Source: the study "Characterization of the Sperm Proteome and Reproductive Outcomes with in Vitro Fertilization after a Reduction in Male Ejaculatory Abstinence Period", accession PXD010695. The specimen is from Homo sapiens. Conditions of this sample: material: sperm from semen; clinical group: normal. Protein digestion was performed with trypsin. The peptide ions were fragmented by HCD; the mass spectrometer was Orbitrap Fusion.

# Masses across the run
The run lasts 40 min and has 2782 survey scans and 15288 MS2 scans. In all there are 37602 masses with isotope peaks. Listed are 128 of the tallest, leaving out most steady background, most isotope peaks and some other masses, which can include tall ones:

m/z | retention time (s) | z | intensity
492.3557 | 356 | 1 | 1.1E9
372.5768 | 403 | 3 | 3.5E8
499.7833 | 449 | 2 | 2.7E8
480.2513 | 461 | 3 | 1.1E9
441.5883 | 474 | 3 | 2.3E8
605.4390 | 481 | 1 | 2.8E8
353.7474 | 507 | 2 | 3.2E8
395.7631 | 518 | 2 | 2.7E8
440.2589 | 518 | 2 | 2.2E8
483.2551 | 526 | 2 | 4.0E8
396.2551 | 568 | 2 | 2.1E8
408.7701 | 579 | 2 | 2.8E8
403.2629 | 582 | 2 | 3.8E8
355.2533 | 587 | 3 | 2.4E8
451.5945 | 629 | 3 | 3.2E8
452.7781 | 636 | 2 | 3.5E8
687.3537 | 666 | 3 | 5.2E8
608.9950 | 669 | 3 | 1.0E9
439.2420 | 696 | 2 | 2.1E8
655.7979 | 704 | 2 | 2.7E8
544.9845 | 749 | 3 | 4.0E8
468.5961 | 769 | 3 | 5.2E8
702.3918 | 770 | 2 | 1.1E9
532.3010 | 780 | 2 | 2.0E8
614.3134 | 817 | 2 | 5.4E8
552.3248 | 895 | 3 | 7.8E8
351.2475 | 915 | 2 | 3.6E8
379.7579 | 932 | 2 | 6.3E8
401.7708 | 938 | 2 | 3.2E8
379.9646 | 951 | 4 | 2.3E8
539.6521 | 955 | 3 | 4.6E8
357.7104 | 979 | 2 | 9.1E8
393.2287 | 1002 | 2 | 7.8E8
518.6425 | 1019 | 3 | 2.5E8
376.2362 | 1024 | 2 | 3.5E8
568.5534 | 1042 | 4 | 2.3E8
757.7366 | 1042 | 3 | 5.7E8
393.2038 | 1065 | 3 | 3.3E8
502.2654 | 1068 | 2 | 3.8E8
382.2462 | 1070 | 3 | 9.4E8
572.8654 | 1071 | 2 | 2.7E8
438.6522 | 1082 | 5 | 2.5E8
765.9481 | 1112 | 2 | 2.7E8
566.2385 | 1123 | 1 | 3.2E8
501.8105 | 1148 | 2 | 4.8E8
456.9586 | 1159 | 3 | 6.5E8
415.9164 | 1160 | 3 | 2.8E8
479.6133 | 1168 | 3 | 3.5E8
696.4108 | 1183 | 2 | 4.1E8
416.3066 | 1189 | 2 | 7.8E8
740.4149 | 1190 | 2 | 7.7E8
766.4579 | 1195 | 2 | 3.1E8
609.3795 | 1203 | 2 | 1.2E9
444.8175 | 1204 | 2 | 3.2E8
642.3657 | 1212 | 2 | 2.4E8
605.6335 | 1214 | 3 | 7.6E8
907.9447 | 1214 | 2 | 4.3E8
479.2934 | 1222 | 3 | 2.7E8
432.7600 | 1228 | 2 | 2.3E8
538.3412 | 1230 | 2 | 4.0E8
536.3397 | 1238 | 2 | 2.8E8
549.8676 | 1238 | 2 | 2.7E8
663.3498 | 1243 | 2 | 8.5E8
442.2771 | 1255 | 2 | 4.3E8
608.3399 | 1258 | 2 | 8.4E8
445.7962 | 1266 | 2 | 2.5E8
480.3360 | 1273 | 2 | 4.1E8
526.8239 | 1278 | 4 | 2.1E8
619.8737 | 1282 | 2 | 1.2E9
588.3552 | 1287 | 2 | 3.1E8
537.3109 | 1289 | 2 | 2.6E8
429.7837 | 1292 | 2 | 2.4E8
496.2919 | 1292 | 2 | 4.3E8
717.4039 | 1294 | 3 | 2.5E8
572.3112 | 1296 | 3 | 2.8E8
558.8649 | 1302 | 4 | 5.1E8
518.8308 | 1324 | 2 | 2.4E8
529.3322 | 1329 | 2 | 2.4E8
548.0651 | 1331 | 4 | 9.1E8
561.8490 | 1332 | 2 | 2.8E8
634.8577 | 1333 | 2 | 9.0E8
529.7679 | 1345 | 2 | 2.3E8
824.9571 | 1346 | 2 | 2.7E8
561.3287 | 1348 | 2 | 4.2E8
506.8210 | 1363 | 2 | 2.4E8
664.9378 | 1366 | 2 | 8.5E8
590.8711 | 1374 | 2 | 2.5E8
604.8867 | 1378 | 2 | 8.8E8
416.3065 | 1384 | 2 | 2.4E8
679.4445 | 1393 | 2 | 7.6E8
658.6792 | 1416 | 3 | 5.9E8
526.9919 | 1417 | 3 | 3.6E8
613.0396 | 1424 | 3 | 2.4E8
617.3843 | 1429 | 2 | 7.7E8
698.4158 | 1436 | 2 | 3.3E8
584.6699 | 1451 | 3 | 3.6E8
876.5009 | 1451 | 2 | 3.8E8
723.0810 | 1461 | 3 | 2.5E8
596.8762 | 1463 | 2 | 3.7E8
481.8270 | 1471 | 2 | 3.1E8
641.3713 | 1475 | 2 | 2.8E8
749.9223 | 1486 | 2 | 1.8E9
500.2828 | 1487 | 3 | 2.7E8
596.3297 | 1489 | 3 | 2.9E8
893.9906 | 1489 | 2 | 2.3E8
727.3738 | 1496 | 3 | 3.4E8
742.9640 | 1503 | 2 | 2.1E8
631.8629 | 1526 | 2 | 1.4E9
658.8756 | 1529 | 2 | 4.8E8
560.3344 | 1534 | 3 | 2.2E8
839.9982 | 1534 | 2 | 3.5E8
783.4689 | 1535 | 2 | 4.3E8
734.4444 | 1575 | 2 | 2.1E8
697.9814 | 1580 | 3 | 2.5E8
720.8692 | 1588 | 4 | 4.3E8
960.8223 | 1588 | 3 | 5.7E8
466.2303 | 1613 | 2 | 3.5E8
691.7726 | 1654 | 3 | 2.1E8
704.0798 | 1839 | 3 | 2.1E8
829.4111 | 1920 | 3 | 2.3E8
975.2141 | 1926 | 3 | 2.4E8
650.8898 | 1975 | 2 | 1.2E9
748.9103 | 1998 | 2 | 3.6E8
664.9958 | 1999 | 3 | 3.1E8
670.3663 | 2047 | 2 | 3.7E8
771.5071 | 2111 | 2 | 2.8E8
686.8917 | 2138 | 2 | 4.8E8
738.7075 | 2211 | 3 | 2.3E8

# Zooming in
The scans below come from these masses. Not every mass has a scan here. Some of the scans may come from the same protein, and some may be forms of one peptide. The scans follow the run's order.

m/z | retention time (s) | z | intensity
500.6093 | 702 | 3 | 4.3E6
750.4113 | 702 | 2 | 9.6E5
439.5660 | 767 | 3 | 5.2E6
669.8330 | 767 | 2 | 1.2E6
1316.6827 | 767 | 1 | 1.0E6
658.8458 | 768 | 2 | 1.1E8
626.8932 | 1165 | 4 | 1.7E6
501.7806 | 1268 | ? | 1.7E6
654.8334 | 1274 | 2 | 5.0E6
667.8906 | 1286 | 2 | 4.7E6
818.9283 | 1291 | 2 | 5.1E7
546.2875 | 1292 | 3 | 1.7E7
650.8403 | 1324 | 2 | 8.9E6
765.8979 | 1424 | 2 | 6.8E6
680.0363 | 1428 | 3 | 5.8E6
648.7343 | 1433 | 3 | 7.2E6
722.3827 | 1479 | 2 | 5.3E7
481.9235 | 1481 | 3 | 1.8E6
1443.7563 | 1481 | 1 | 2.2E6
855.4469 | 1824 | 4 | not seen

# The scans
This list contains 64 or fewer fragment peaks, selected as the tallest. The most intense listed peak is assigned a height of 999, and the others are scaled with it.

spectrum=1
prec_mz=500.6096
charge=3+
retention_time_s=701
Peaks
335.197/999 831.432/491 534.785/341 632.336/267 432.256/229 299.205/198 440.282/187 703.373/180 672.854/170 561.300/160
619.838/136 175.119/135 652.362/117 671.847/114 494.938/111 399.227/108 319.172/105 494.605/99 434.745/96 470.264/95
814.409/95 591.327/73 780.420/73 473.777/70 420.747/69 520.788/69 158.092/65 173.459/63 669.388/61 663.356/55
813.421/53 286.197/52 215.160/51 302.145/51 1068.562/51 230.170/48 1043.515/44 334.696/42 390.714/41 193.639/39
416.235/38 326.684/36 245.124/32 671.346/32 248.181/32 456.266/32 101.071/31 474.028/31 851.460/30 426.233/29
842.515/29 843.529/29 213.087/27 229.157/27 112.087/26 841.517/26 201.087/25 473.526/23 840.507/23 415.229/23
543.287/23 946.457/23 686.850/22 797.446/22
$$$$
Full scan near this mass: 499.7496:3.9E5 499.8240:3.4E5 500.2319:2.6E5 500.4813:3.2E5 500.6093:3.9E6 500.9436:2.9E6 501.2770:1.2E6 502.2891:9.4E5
First choice: [+229.1629]-RAPDQAAEIGSR (confidence 0.99)
Fragment annotation:
imm(Q): 101.071
imm(R-NH3): 112.087
y1-NH3: 158.092
y1: 175.119
b1^2+: 193.639
int AE: 201.087
int PD: 213.087
b2^2+: 229.157
tag ion: 230.170
y2-NH3: 245.124
y3-NH3: 302.145
y3: 319.172
b4-NH3^2+: 326.684
b4^2+: 335.197
b5-NH3^2+: 390.714
b5^2+: 399.227
y4-NH3: 415.229
b6-NH3^2+: 426.233
y4: 432.256
b6^2+: 434.745
b2-NH3: 440.282
b7^2+: 470.264
prec-H2O^3+: 494.605
prec-NH3^3+: 494.938
b8^2+: 534.785
y5-H2O: 543.287
y5: 561.300
b9^2+: 591.327
b10^2+: 619.838
y6: 632.336
b4-NH3: 652.362
b11^2+: 663.356
b4: 669.388
y7: 703.373
b5-NH3: 780.420
b5: 797.446
y8-H2O: 813.421
y8-NH3: 814.409
y8: 831.432
b6-NH3: 851.460
y9: 946.457
y10: 1043.515
b8: 1068.562

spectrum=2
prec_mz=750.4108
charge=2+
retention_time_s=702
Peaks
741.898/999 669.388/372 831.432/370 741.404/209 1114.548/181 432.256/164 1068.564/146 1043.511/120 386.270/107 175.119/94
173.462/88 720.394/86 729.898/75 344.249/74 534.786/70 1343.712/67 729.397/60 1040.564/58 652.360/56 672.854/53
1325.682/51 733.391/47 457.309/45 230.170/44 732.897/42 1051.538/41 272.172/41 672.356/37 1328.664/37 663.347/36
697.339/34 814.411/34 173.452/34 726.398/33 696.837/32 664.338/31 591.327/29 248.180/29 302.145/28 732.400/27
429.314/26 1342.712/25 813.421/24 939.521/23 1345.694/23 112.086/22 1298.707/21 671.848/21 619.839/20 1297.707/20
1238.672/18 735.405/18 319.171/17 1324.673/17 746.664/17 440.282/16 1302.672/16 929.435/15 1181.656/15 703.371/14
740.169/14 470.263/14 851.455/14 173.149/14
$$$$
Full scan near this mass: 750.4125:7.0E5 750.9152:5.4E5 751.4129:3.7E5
The same neutral mass as scan 1, in a different charge state and at about the same time. Recurring here: that scan's b9^2+, b10^2+, y1, y3, y4, y7, y8 and y10.
First choice: [+229.1629]-RAPDQAAEIGSR (confidence 0.99)
Fragment annotation:
imm(R-NH3): 112.086
y1: 175.119
tag ion: 230.170
y3-NH3: 302.145
y3: 319.171
b1: 386.270
a2: 429.314
y4: 432.256
b2-NH3: 440.282
b2: 457.309
b7^2+: 470.263
b8^2+: 534.786
b9^2+: 591.327
b10^2+: 619.839
b4-NH3: 652.360
b4: 669.388
y7: 703.371
prec-H2O^2+: 741.404
prec-NH3^2+: 741.898
y8-H2O: 813.421
y8-NH3: 814.411
y8: 831.432
b6-NH3: 851.455
y9-NH3: 929.435
b7: 939.521
a8: 1040.564
y10: 1043.511
b8-NH3: 1051.538
b8: 1068.564
y11: 1114.548
b9: 1181.656
b10: 1238.672

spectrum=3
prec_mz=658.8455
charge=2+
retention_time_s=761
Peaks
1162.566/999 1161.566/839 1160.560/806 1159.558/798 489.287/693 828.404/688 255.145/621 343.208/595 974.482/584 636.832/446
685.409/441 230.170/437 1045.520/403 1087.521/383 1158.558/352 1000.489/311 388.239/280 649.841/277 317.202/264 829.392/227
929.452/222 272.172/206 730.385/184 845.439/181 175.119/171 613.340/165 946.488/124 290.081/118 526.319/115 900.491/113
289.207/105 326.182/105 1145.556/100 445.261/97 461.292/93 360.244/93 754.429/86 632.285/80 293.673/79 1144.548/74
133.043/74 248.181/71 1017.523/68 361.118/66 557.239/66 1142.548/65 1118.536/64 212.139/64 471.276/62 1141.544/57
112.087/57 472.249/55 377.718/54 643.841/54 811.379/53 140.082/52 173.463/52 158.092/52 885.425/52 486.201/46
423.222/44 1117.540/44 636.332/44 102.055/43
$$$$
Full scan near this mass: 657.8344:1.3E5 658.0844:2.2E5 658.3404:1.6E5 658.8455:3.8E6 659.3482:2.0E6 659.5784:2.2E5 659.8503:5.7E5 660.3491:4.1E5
First choice: [+229.1629]-SATPVC[+57.0215]EAPR (confidence 0.99)
Fragment annotation:
imm(E): 102.055
imm(R-NH3): 112.087
imm(C(cam)): 133.043
y1-NH3: 158.092
y1: 175.119
tag ion: 230.170
y2-NH3: 255.145
y2: 272.172
a1: 289.207
int C[+57.0215]E: 290.081
b1: 317.202
y3-NH3: 326.182
y3: 343.208
a2: 360.244
int C[+57.0215]EA: 361.118
b2: 388.239
a3: 461.292
b3-H2O: 471.276
y4: 472.249
int PVC[+57.0215]E: 486.201
b3: 489.287
int PVC[+57.0215]EA: 557.239
y5: 632.285
prec-H2O^2+: 649.841
b5: 685.409
y7-NH3: 811.379
y7: 828.404
b6: 845.439
y8: 929.452
a7: 946.488
b7: 974.482
y9: 1000.489
a8: 1017.523
b8: 1045.520

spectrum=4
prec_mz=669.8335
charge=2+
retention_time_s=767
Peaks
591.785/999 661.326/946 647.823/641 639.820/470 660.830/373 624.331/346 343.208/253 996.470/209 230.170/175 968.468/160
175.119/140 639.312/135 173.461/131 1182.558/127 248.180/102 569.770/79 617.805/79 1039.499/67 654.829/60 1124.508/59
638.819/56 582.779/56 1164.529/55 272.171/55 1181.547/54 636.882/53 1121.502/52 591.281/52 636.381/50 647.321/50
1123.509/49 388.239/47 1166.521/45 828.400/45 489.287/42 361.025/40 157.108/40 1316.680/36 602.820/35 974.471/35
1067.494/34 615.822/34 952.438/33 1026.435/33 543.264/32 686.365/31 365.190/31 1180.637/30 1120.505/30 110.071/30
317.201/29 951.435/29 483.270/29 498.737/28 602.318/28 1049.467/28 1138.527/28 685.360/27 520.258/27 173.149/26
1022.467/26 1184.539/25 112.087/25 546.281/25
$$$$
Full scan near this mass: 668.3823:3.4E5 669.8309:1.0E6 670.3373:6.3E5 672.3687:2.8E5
Against scan 3, this peptide measures about 21.98 Da heavier. The peaks in common include scan 3's b1, b2, b3, y1, y2 and y3. Shifted by that mass: scan 3's b7 to 996.470, b8 to 1067.494, y8 to 951.435, y9 to 1022.467.
First choice: [+229.1629]-SATPVC[+57.0215]EAPR with a sodium ion in place of a proton (+21.982 Da); the site is not settled (confidence 0.50)
Fragment annotation:
imm(R-NH3): 112.087
y1-H2O: 157.108
y1: 175.119
tag ion: 230.170
y2: 272.171
b1: 317.201
y3: 343.208
b2: 388.239
b3: 489.287
prec-H2O^2+: 660.830
prec-NH3^2+: 661.326
y8: 951.435
y8 isotope: 952.438
a7: 968.468
b7: 996.470
y9: 1022.467
a8: 1039.499
b8: 1067.494

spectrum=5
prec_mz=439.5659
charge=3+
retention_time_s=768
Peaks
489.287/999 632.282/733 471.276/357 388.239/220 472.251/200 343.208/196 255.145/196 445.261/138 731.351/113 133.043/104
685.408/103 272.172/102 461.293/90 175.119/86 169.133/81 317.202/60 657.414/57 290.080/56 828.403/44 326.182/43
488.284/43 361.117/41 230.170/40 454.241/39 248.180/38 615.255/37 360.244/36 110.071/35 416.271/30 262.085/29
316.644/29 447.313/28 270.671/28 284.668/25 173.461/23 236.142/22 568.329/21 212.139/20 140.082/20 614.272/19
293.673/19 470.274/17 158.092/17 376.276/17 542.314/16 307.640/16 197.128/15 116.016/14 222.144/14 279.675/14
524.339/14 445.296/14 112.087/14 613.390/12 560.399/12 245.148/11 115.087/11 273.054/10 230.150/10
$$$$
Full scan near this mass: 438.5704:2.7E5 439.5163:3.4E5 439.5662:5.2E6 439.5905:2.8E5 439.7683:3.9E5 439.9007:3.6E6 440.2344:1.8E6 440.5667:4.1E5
Same neutral mass as scan 3, in a different charge state and at about the same time. Recurring here: that scan's b3, b5, y1, y2, y3, y4, y5 and y7.
First choice: [+229.1629]-SATPVC[+57.0215]EAPR (confidence 0.99)
Fragment annotation:
imm(R-NH3): 112.087
imm(C(cam)): 133.043
y1-NH3: 158.092
int PV-CO: 169.133
y1: 175.119
int PV: 197.128
tag ion: 230.170
y2-NH3: 255.145
int C[+57.0215]E-CO: 262.085
y2: 272.172
int C[+57.0215]E: 290.080
y5-H2O^2+: 307.640
y5^2+: 316.644
b1: 317.202
y3-NH3: 326.182
y3: 343.208
a2: 360.244
int C[+57.0215]EA: 361.117
b2: 388.239
y4-H2O: 454.241
a3: 461.293
b3-H2O: 471.276
y4: 472.251
b3: 489.287
b4-H2O: 568.329
y5-H2O: 614.272
y5-NH3: 615.255
y5: 632.282
a5: 657.414
b5: 685.408
y6: 731.351
y7: 828.403

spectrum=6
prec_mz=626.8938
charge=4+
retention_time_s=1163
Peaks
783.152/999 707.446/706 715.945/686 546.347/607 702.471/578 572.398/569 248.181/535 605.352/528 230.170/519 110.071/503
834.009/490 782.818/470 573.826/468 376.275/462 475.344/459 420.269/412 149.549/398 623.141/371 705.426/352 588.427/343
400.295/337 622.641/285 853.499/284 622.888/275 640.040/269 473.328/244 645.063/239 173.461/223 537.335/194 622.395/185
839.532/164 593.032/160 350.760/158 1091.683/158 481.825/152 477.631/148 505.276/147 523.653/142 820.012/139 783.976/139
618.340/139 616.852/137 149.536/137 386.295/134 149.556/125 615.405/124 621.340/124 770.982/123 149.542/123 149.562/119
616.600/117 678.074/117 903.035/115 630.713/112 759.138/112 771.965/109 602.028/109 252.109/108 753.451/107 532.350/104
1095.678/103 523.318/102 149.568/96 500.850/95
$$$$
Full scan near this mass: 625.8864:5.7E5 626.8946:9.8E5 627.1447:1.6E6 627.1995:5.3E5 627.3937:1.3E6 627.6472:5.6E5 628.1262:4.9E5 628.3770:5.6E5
First choice: [+229.1629]-K[+229.1629]LVYEPSTQAK[+229.1629]PVK[+229.1629] (confidence 0.99)
Fragment annotation:
tag ion: 230.170
b2^2+: 350.760
y1: 376.275
b3^2+: 400.295
y2: 475.344
b4^2+: 481.825
y5^2+: 500.850
b5^2+: 546.347
y3: 572.398
y7^2+: 615.405
prec-H2O^4+: 622.395
prec-NH3^4+: 622.641
prec-NH3^4+ isotope: 622.888
prec-NH3^4+ 2nd isotope: 623.141
b11^3+: 645.063
y9^2+: 707.446
y10^2+: 771.965
y11^2+: 853.499
y12^2+: 903.035
b5: 1091.683

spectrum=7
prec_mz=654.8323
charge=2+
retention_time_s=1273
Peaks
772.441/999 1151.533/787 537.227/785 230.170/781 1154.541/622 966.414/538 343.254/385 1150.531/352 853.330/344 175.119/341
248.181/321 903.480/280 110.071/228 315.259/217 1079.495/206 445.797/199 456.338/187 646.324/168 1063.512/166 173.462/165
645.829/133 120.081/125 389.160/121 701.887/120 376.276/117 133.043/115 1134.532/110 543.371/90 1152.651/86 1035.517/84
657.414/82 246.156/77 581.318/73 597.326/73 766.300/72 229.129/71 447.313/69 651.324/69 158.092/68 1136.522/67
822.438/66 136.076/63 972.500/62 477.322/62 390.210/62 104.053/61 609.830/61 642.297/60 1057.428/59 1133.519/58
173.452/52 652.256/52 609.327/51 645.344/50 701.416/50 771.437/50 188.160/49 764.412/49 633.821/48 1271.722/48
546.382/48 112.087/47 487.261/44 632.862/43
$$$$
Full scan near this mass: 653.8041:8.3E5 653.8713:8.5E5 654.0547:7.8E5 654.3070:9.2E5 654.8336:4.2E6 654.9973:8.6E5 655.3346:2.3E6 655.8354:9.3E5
First choice: [+229.1629]-LLSNDMC[+57.0215]AR (confidence 0.99)
Fragment annotation:
imm(M): 104.053
imm(R-NH3): 112.087
imm(C(cam)): 133.043
y1-NH3: 158.092
y1: 175.119
y2-NH3: 229.129
tag ion: 230.170
y2: 246.156
a1: 315.259
b1: 343.254
y3-NH3: 389.160
b2: 456.338
y4: 537.227
b3: 543.371
prec-H2O^2+: 645.829
prec-NH3^2+: 646.324
y5: 652.256
b4: 657.414
y6: 766.300
b5: 772.441
y7: 853.330
b6: 903.480
y8: 966.414
a7: 1035.517
b7: 1063.512

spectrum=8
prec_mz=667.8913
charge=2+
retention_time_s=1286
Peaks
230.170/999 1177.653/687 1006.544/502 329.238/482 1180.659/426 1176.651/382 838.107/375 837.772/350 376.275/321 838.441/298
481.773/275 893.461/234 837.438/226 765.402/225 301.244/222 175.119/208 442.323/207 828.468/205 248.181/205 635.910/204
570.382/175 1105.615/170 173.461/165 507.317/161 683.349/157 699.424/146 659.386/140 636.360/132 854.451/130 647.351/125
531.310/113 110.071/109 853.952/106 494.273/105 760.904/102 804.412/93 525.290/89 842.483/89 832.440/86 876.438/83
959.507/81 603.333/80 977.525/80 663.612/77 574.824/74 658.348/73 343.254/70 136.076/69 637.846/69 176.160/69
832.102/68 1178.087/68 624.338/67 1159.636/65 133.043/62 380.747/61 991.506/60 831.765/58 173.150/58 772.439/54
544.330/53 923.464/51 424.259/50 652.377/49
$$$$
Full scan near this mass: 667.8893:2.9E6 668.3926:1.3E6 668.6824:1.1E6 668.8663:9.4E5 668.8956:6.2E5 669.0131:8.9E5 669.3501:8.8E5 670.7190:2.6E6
First choice: [+229.1629]-VLQEEMK[+229.1629] (confidence 0.99)
Fragment annotation:
tag ion: 230.170
a1: 301.244
b1: 329.238
y1: 376.275
b2: 442.323
y2: 507.317
b3: 570.382
y3: 636.360
b4: 699.424
y4: 765.402
b5: 828.468
y5-NH3: 876.438
y5: 893.461
b6: 959.507
y6: 1006.544

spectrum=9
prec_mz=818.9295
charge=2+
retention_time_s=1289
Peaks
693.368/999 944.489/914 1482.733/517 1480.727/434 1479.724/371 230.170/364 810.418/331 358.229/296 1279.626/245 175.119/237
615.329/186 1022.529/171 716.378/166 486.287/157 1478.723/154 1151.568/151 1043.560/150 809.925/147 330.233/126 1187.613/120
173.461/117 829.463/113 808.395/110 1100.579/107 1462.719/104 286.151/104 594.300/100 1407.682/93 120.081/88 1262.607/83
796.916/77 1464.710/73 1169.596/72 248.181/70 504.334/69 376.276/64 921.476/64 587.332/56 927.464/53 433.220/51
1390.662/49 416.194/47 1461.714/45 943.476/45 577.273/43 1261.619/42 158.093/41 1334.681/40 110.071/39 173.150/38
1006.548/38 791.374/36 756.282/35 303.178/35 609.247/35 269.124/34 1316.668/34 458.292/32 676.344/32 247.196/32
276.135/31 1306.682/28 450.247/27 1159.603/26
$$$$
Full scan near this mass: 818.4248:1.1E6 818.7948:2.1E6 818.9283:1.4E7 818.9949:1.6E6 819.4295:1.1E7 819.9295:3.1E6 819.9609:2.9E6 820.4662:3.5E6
First choice: [+229.1629]-QQETLDVGSFQR (confidence 0.99)
Fragment annotation:
imm(F): 120.081
y1-NH3: 158.093
y1: 175.119
tag ion: 230.170
int FQ: 276.135
y2-NH3: 286.151
y2: 303.178
a1: 330.233
b1: 358.229
y3-NH3: 433.220
y3: 450.247
a2: 458.292
b2: 486.287
y5-NH3: 577.273
a3: 587.332
y5: 594.300
b3: 615.329
y6-NH3: 676.344
y6: 693.368
b4: 716.378
y7-NH3: 791.374
y7: 808.395
prec-H2O^2+: 809.925
prec-NH3^2+: 810.418
b5: 829.463
y8: 921.476
b6-NH3: 927.464
b6: 944.489
y9: 1022.529
b7: 1043.560
b8: 1100.579
y10: 1151.568
b9-H2O: 1169.596
b9: 1187.613
y11-H2O: 1261.619
y11-NH3: 1262.607
y11: 1279.626
a10: 1306.682
b10-H2O: 1316.668
b10: 1334.681

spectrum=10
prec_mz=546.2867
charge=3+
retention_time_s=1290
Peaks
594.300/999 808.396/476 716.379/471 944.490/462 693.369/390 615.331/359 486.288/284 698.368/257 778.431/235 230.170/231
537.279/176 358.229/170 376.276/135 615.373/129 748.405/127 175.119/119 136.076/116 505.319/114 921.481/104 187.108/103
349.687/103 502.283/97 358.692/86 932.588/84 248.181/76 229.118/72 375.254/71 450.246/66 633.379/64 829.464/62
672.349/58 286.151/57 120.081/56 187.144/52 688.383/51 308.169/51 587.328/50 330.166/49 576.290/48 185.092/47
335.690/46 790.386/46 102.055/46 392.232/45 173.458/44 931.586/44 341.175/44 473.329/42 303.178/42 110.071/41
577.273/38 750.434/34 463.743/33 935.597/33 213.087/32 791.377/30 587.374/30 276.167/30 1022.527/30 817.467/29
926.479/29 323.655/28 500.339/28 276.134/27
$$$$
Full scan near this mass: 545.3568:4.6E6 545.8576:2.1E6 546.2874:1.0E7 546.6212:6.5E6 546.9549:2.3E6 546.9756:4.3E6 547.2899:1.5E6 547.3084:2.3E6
Same neutral mass as scan 9, at another charge and at about the same time. Recurring here: that scan's y1, y2, y3, y5, y6, y7, y8 and y9.
First choice: [+229.1629]-QQETLDVGSFQR (confidence 0.99)
Fragment annotation:
imm(E): 102.055
imm(F): 120.081
y1: 175.119
int LD: 229.118
tag ion: 230.170
int FQ: 276.134
y2-NH3: 286.151
y2: 303.178
int TLD: 330.166
b1: 358.229
y3: 450.246
b2: 486.288
y4: 537.279
y10^2+: 576.290
y5-NH3: 577.273
y5: 594.300
b3: 615.331
a4: 688.383
y6: 693.369
b4-H2O: 698.368
b4: 716.379
y7-H2O: 790.386
y7: 808.396
b5: 829.464
y8: 921.481
b6-H2O: 926.479
b6: 944.490
y9: 1022.527

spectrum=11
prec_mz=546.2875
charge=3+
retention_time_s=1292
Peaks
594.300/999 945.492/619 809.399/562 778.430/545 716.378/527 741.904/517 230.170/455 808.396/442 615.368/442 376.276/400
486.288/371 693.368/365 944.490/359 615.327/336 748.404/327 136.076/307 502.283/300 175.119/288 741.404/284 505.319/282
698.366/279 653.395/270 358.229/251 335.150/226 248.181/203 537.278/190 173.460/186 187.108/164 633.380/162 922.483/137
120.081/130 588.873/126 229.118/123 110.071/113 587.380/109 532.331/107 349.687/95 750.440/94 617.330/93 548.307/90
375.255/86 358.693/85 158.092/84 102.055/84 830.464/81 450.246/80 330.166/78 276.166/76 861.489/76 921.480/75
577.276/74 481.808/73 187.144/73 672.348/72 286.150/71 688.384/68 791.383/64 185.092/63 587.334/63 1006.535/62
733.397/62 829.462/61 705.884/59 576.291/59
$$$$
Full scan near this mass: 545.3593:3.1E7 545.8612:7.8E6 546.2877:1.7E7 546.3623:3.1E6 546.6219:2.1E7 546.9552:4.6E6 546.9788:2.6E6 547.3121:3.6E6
Same precursor as scan 10 and at about the same time. Recurring here: that scan's y1, y3, y4, y5, y6, y7, y8 and y10^2+.
First choice: [+229.1629]-QQETLDVGSFQR (confidence 0.99)
Fragment annotation:
imm(E): 102.055
imm(F): 120.081
y1-NH3: 158.092
y1: 175.119
tag ion: 230.170
y2-NH3: 286.150
int TLD: 330.166
b1: 358.229
y3: 450.246
b2: 486.288
y4: 537.278
y10^2+: 576.291
y5-NH3: 577.276
a3: 587.334
y5: 594.300
b3: 615.327
a4: 688.384
y6: 693.368
b4-H2O: 698.366
b4: 716.378
y7: 808.396
b5: 829.462
y8: 921.480
b6: 944.490

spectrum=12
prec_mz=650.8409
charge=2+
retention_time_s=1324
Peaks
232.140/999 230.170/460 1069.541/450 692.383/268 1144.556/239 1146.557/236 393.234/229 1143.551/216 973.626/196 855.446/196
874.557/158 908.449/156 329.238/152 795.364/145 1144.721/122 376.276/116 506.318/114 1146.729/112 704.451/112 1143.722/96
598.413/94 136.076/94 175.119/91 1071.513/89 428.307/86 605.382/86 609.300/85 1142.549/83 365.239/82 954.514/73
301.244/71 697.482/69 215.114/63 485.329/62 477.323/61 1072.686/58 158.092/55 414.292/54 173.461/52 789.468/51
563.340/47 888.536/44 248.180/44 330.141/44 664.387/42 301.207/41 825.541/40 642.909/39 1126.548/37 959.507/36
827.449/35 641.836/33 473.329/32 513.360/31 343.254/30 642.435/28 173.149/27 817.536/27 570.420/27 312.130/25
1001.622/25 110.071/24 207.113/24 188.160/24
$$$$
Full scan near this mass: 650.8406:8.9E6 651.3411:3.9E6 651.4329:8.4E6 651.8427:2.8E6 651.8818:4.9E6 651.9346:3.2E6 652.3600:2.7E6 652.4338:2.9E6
First choice: [+229.1629]-YIGEYVDGR (confidence 0.99)
Fragment annotation:
imm(Y): 136.076
y1-NH3: 158.092
y1: 175.119
y2-NH3: 215.114
tag ion: 230.170
y2: 232.140
y3-NH3: 330.141
a1: 365.239
b1: 393.234
b2: 506.318
b3: 563.340
y5: 609.300
prec-H2O^2+: 641.836
a4: 664.387
b4: 692.383
y7: 795.364
a5: 827.449
b5: 855.446
y8: 908.449
b6: 954.514
b7: 1069.541
Apparently also in the isolation window: [+229.1629]-VVGIVQTK[+229.1629], 2+, precursor 651.43. Ions: y1 376.276, b2 428.307, y2 477.323, b3 485.329, b4 598.413, y3 605.382, b5 697.482, y4 704.451, y5 817.536, b6 825.541, y6 874.557, y7 973.626

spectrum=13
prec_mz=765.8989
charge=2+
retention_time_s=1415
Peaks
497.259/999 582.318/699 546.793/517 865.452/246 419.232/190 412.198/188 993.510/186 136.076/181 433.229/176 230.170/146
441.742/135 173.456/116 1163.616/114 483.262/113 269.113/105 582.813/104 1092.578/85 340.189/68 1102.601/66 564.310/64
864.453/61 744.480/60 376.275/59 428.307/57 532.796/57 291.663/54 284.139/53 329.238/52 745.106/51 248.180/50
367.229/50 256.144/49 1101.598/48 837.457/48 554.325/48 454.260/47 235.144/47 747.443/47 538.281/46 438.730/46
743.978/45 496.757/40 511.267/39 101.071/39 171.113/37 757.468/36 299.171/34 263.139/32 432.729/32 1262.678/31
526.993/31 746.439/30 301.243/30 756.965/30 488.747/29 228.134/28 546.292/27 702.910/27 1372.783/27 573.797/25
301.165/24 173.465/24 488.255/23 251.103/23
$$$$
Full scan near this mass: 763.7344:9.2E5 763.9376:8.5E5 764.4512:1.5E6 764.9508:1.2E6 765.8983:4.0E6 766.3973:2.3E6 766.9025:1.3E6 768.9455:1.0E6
First choice: [+229.1629]-HSQPWQVAVYS (confidence 0.99)
Fragment annotation:
imm(Q): 101.071
imm(Y): 136.076
int VA: 171.113
int QV: 228.134
tag ion: 230.170
int VY-CO: 235.144
y2-H2O: 251.103
int PW-CO: 256.144
int VY: 263.139
y2: 269.113
int PW: 284.139
int QVA: 299.171
b1: 367.229
int QPW: 412.198
b5^2+: 433.229
b2: 454.260
b6-H2O^2+: 488.255
b6-NH3^2+: 488.747
b6^2+: 497.259
int PWQV: 511.267
y5: 538.281
b7^2+: 546.793
a3: 554.325
b3-H2O: 564.310
b8-NH3^2+: 573.797
b3: 582.318
a5: 837.457
b5: 865.452
b6: 993.510
b7: 1092.578
b8: 1163.616
b9: 1262.678

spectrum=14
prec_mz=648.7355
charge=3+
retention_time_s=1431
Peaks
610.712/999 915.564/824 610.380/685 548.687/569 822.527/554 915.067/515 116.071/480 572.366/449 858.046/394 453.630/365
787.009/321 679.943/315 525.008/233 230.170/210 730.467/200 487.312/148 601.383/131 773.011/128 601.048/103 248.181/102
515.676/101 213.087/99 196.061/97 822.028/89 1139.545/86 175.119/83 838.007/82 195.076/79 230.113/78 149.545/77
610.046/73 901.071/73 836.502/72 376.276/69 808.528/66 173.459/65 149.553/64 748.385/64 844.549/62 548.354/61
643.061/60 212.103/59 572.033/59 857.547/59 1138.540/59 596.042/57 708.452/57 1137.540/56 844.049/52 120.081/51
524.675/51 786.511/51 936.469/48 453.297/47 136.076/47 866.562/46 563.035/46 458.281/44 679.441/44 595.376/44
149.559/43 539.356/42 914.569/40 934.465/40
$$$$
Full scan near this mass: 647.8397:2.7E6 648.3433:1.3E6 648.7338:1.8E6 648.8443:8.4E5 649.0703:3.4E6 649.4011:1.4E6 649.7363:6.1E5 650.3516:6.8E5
First choice: [+229.1629]-K[+229.1629]WIK[+229.1629]DTIAANP (confidence 0.99)
Fragment annotation:
y1: 116.071
y2-H2O: 212.103
y2-NH3: 213.087
y2: 230.113
tag ion: 230.170
prec-NH3^3+: 643.061
b5^2+: 679.943
b6^2+: 730.467
b7^2+: 787.009
b8^2+: 822.527
b9^2+: 858.046
b10^2+: 915.067
b10^2+ isotope: 915.564

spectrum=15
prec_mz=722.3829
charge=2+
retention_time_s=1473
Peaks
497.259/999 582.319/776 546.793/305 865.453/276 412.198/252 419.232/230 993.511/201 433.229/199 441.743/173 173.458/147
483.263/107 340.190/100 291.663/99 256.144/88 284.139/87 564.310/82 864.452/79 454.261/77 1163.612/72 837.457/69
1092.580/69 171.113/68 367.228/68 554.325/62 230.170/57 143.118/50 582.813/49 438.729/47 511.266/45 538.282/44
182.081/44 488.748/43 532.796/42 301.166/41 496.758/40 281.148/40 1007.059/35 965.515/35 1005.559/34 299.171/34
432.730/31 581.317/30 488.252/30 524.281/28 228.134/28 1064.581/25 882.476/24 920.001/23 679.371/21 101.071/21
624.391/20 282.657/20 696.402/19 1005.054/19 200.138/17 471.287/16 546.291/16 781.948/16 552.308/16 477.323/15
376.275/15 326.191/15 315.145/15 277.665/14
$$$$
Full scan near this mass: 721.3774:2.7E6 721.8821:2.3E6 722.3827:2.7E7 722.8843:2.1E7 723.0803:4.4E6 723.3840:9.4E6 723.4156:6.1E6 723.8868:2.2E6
Compared with scan 13, the neutral mass is about 87.03 Da lighter. Recurring here: that scan's b3, b5, b5^2+, b6, b6^2+, b7, b7^2+ and b8. Shifted by that mass: that scan's y2 to 182.081 (y1 here).
First choice: [+229.1629]-HSQPWQVAVY (confidence 0.99)
Fragment annotation:
imm(Q): 101.071
int VA-CO: 143.118
int VA: 171.113
y1: 182.081
int QV-CO: 200.138
int QV: 228.134
tag ion: 230.170
int PW-CO: 256.144
y2: 281.148
int PW: 284.139
int QVA: 299.171
int WQ: 315.145
b1: 367.228
int QPW: 412.198
b5^2+: 433.229
b2: 454.261
b6-H2O^2+: 488.252
b6-NH3^2+: 488.748
b6^2+: 497.259
int PWQV: 511.266
b7-NH3^2+: 538.282
b7^2+: 546.793
a3: 554.325
b3-H2O: 564.310
b3: 582.319
b4: 679.371
a5: 837.457
b5: 865.453
a6: 965.515
b6: 993.511
a7: 1064.581
b7: 1092.580
b8: 1163.612

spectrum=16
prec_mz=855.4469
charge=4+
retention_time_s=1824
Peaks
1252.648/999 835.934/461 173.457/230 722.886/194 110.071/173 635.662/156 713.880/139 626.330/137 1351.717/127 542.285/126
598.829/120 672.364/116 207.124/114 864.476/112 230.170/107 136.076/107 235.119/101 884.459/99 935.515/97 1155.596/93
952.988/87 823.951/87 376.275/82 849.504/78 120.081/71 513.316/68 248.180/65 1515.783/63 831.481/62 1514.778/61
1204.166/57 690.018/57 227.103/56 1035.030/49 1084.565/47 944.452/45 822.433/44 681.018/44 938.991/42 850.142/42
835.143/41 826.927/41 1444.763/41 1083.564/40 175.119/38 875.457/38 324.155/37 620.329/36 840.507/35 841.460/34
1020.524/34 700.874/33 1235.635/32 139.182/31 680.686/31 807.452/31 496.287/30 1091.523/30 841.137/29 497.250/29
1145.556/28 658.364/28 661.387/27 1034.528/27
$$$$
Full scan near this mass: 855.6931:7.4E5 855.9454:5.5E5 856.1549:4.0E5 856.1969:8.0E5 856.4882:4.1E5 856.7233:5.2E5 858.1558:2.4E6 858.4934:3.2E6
First choice: [+42.0106]-TTTQK[+229.1629]HDLFTPEPHYVPGYAGFFPQLR (confidence 0.90)
Fragment annotation:
imm(H): 110.071
imm(F): 120.081
imm(Y): 136.076
y1: 175.119
int PH-CO: 207.124
b2-H2O: 227.103
tag ion: 230.170
int PH: 235.119
int PEP: 324.155
y4-NH3: 496.287
int PHYV: 497.250
y4: 513.316
b7^2+: 542.285
b8^2+: 598.829
b14^3+: 635.662
b9^2+: 672.364
b15^3+: 690.018
b10-H2O^2+: 713.880
b10^2+: 722.886
y6: 807.452
b12-H2O^2+: 826.927
b5: 831.481
b12^2+: 835.934
y7: 864.476
b13-H2O^2+: 875.457
b13^2+: 884.459
y8: 935.515
b14^2+: 952.988
b15^2+: 1034.528
b15^2+ isotope: 1035.030
b7: 1083.564
b7 isotope: 1084.565
y10: 1155.596
y11: 1252.648
y12: 1351.717
b10: 1444.763
y13: 1514.778
y13 isotope: 1515.783

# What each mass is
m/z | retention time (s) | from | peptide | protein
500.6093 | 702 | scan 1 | [+229.1629]-RAPDQAAEIGSR | TIMM50
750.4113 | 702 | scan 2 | [+229.1629]-RAPDQAAEIGSR | TIMM50
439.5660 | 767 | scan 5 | [+229.1629]-SATPVC[+57.0215]EAPR | CIMIP2A
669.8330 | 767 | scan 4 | [+229.1629]-SATPVC[+57.0215]EAPR, carrying a sodium ion in place of a proton (+21.982 Da) at an undetermined site (uncertain) | CIMIP2A, if the peptide is right
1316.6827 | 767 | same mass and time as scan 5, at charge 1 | [+229.1629]-SATPVC[+57.0215]EAPR | CIMIP2A
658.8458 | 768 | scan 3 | [+229.1629]-SATPVC[+57.0215]EAPR | CIMIP2A
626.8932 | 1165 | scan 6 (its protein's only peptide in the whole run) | [+229.1629]-K[+229.1629]LVYEPSTQAK[+229.1629]PVK[+229.1629] | RWDD2A (rests on one peptide)
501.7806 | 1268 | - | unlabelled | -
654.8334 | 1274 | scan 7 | [+229.1629]-LLSNDMC[+57.0215]AR | KLK2
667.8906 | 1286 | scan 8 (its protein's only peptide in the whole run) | [+229.1629]-VLQEEMK[+229.1629] | EFL1 (or a close relative) (rests on one peptide)
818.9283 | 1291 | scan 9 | [+229.1629]-QQETLDVGSFQR | CIMIP2A
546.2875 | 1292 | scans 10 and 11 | [+229.1629]-QQETLDVGSFQR | CIMIP2A
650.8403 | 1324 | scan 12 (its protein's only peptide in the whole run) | [+229.1629]-YIGEYVDGR | MORN5 (rests on one peptide)
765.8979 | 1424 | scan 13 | [+229.1629]-HSQPWQVAVYS | KLK2
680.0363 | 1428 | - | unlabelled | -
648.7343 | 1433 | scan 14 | [+229.1629]-K[+229.1629]WIK[+229.1629]DTIAANP | KLK2
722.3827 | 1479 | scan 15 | [+229.1629]-HSQPWQVAVY | KLK2
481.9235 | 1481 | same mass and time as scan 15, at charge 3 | [+229.1629]-HSQPWQVAVY | KLK2
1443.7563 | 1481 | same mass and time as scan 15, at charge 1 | [+229.1629]-HSQPWQVAVY | KLK2
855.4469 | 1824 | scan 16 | [+42.0106]-TTTQK[+229.1629]HDLFTPEPHYVPGYAGFFPQLR | CIMIP2A

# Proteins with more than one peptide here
- Scans 3, 5, 9, 10, 11 and 16: 3 peptides of Ciliary microtubule inner protein 2A (CIMIP2A, Q6J272). These scans cover residues 2-28, 162-171 and 190-201 of its 317 residues. Scan 4 may belong here too.
- Scans 7, 13, 14 and 15: 4 peptides of Kallikrein-2 (KLK2, P20151). These scans cover residues 34-44, 178-186 and 251-261 of its 261 residues.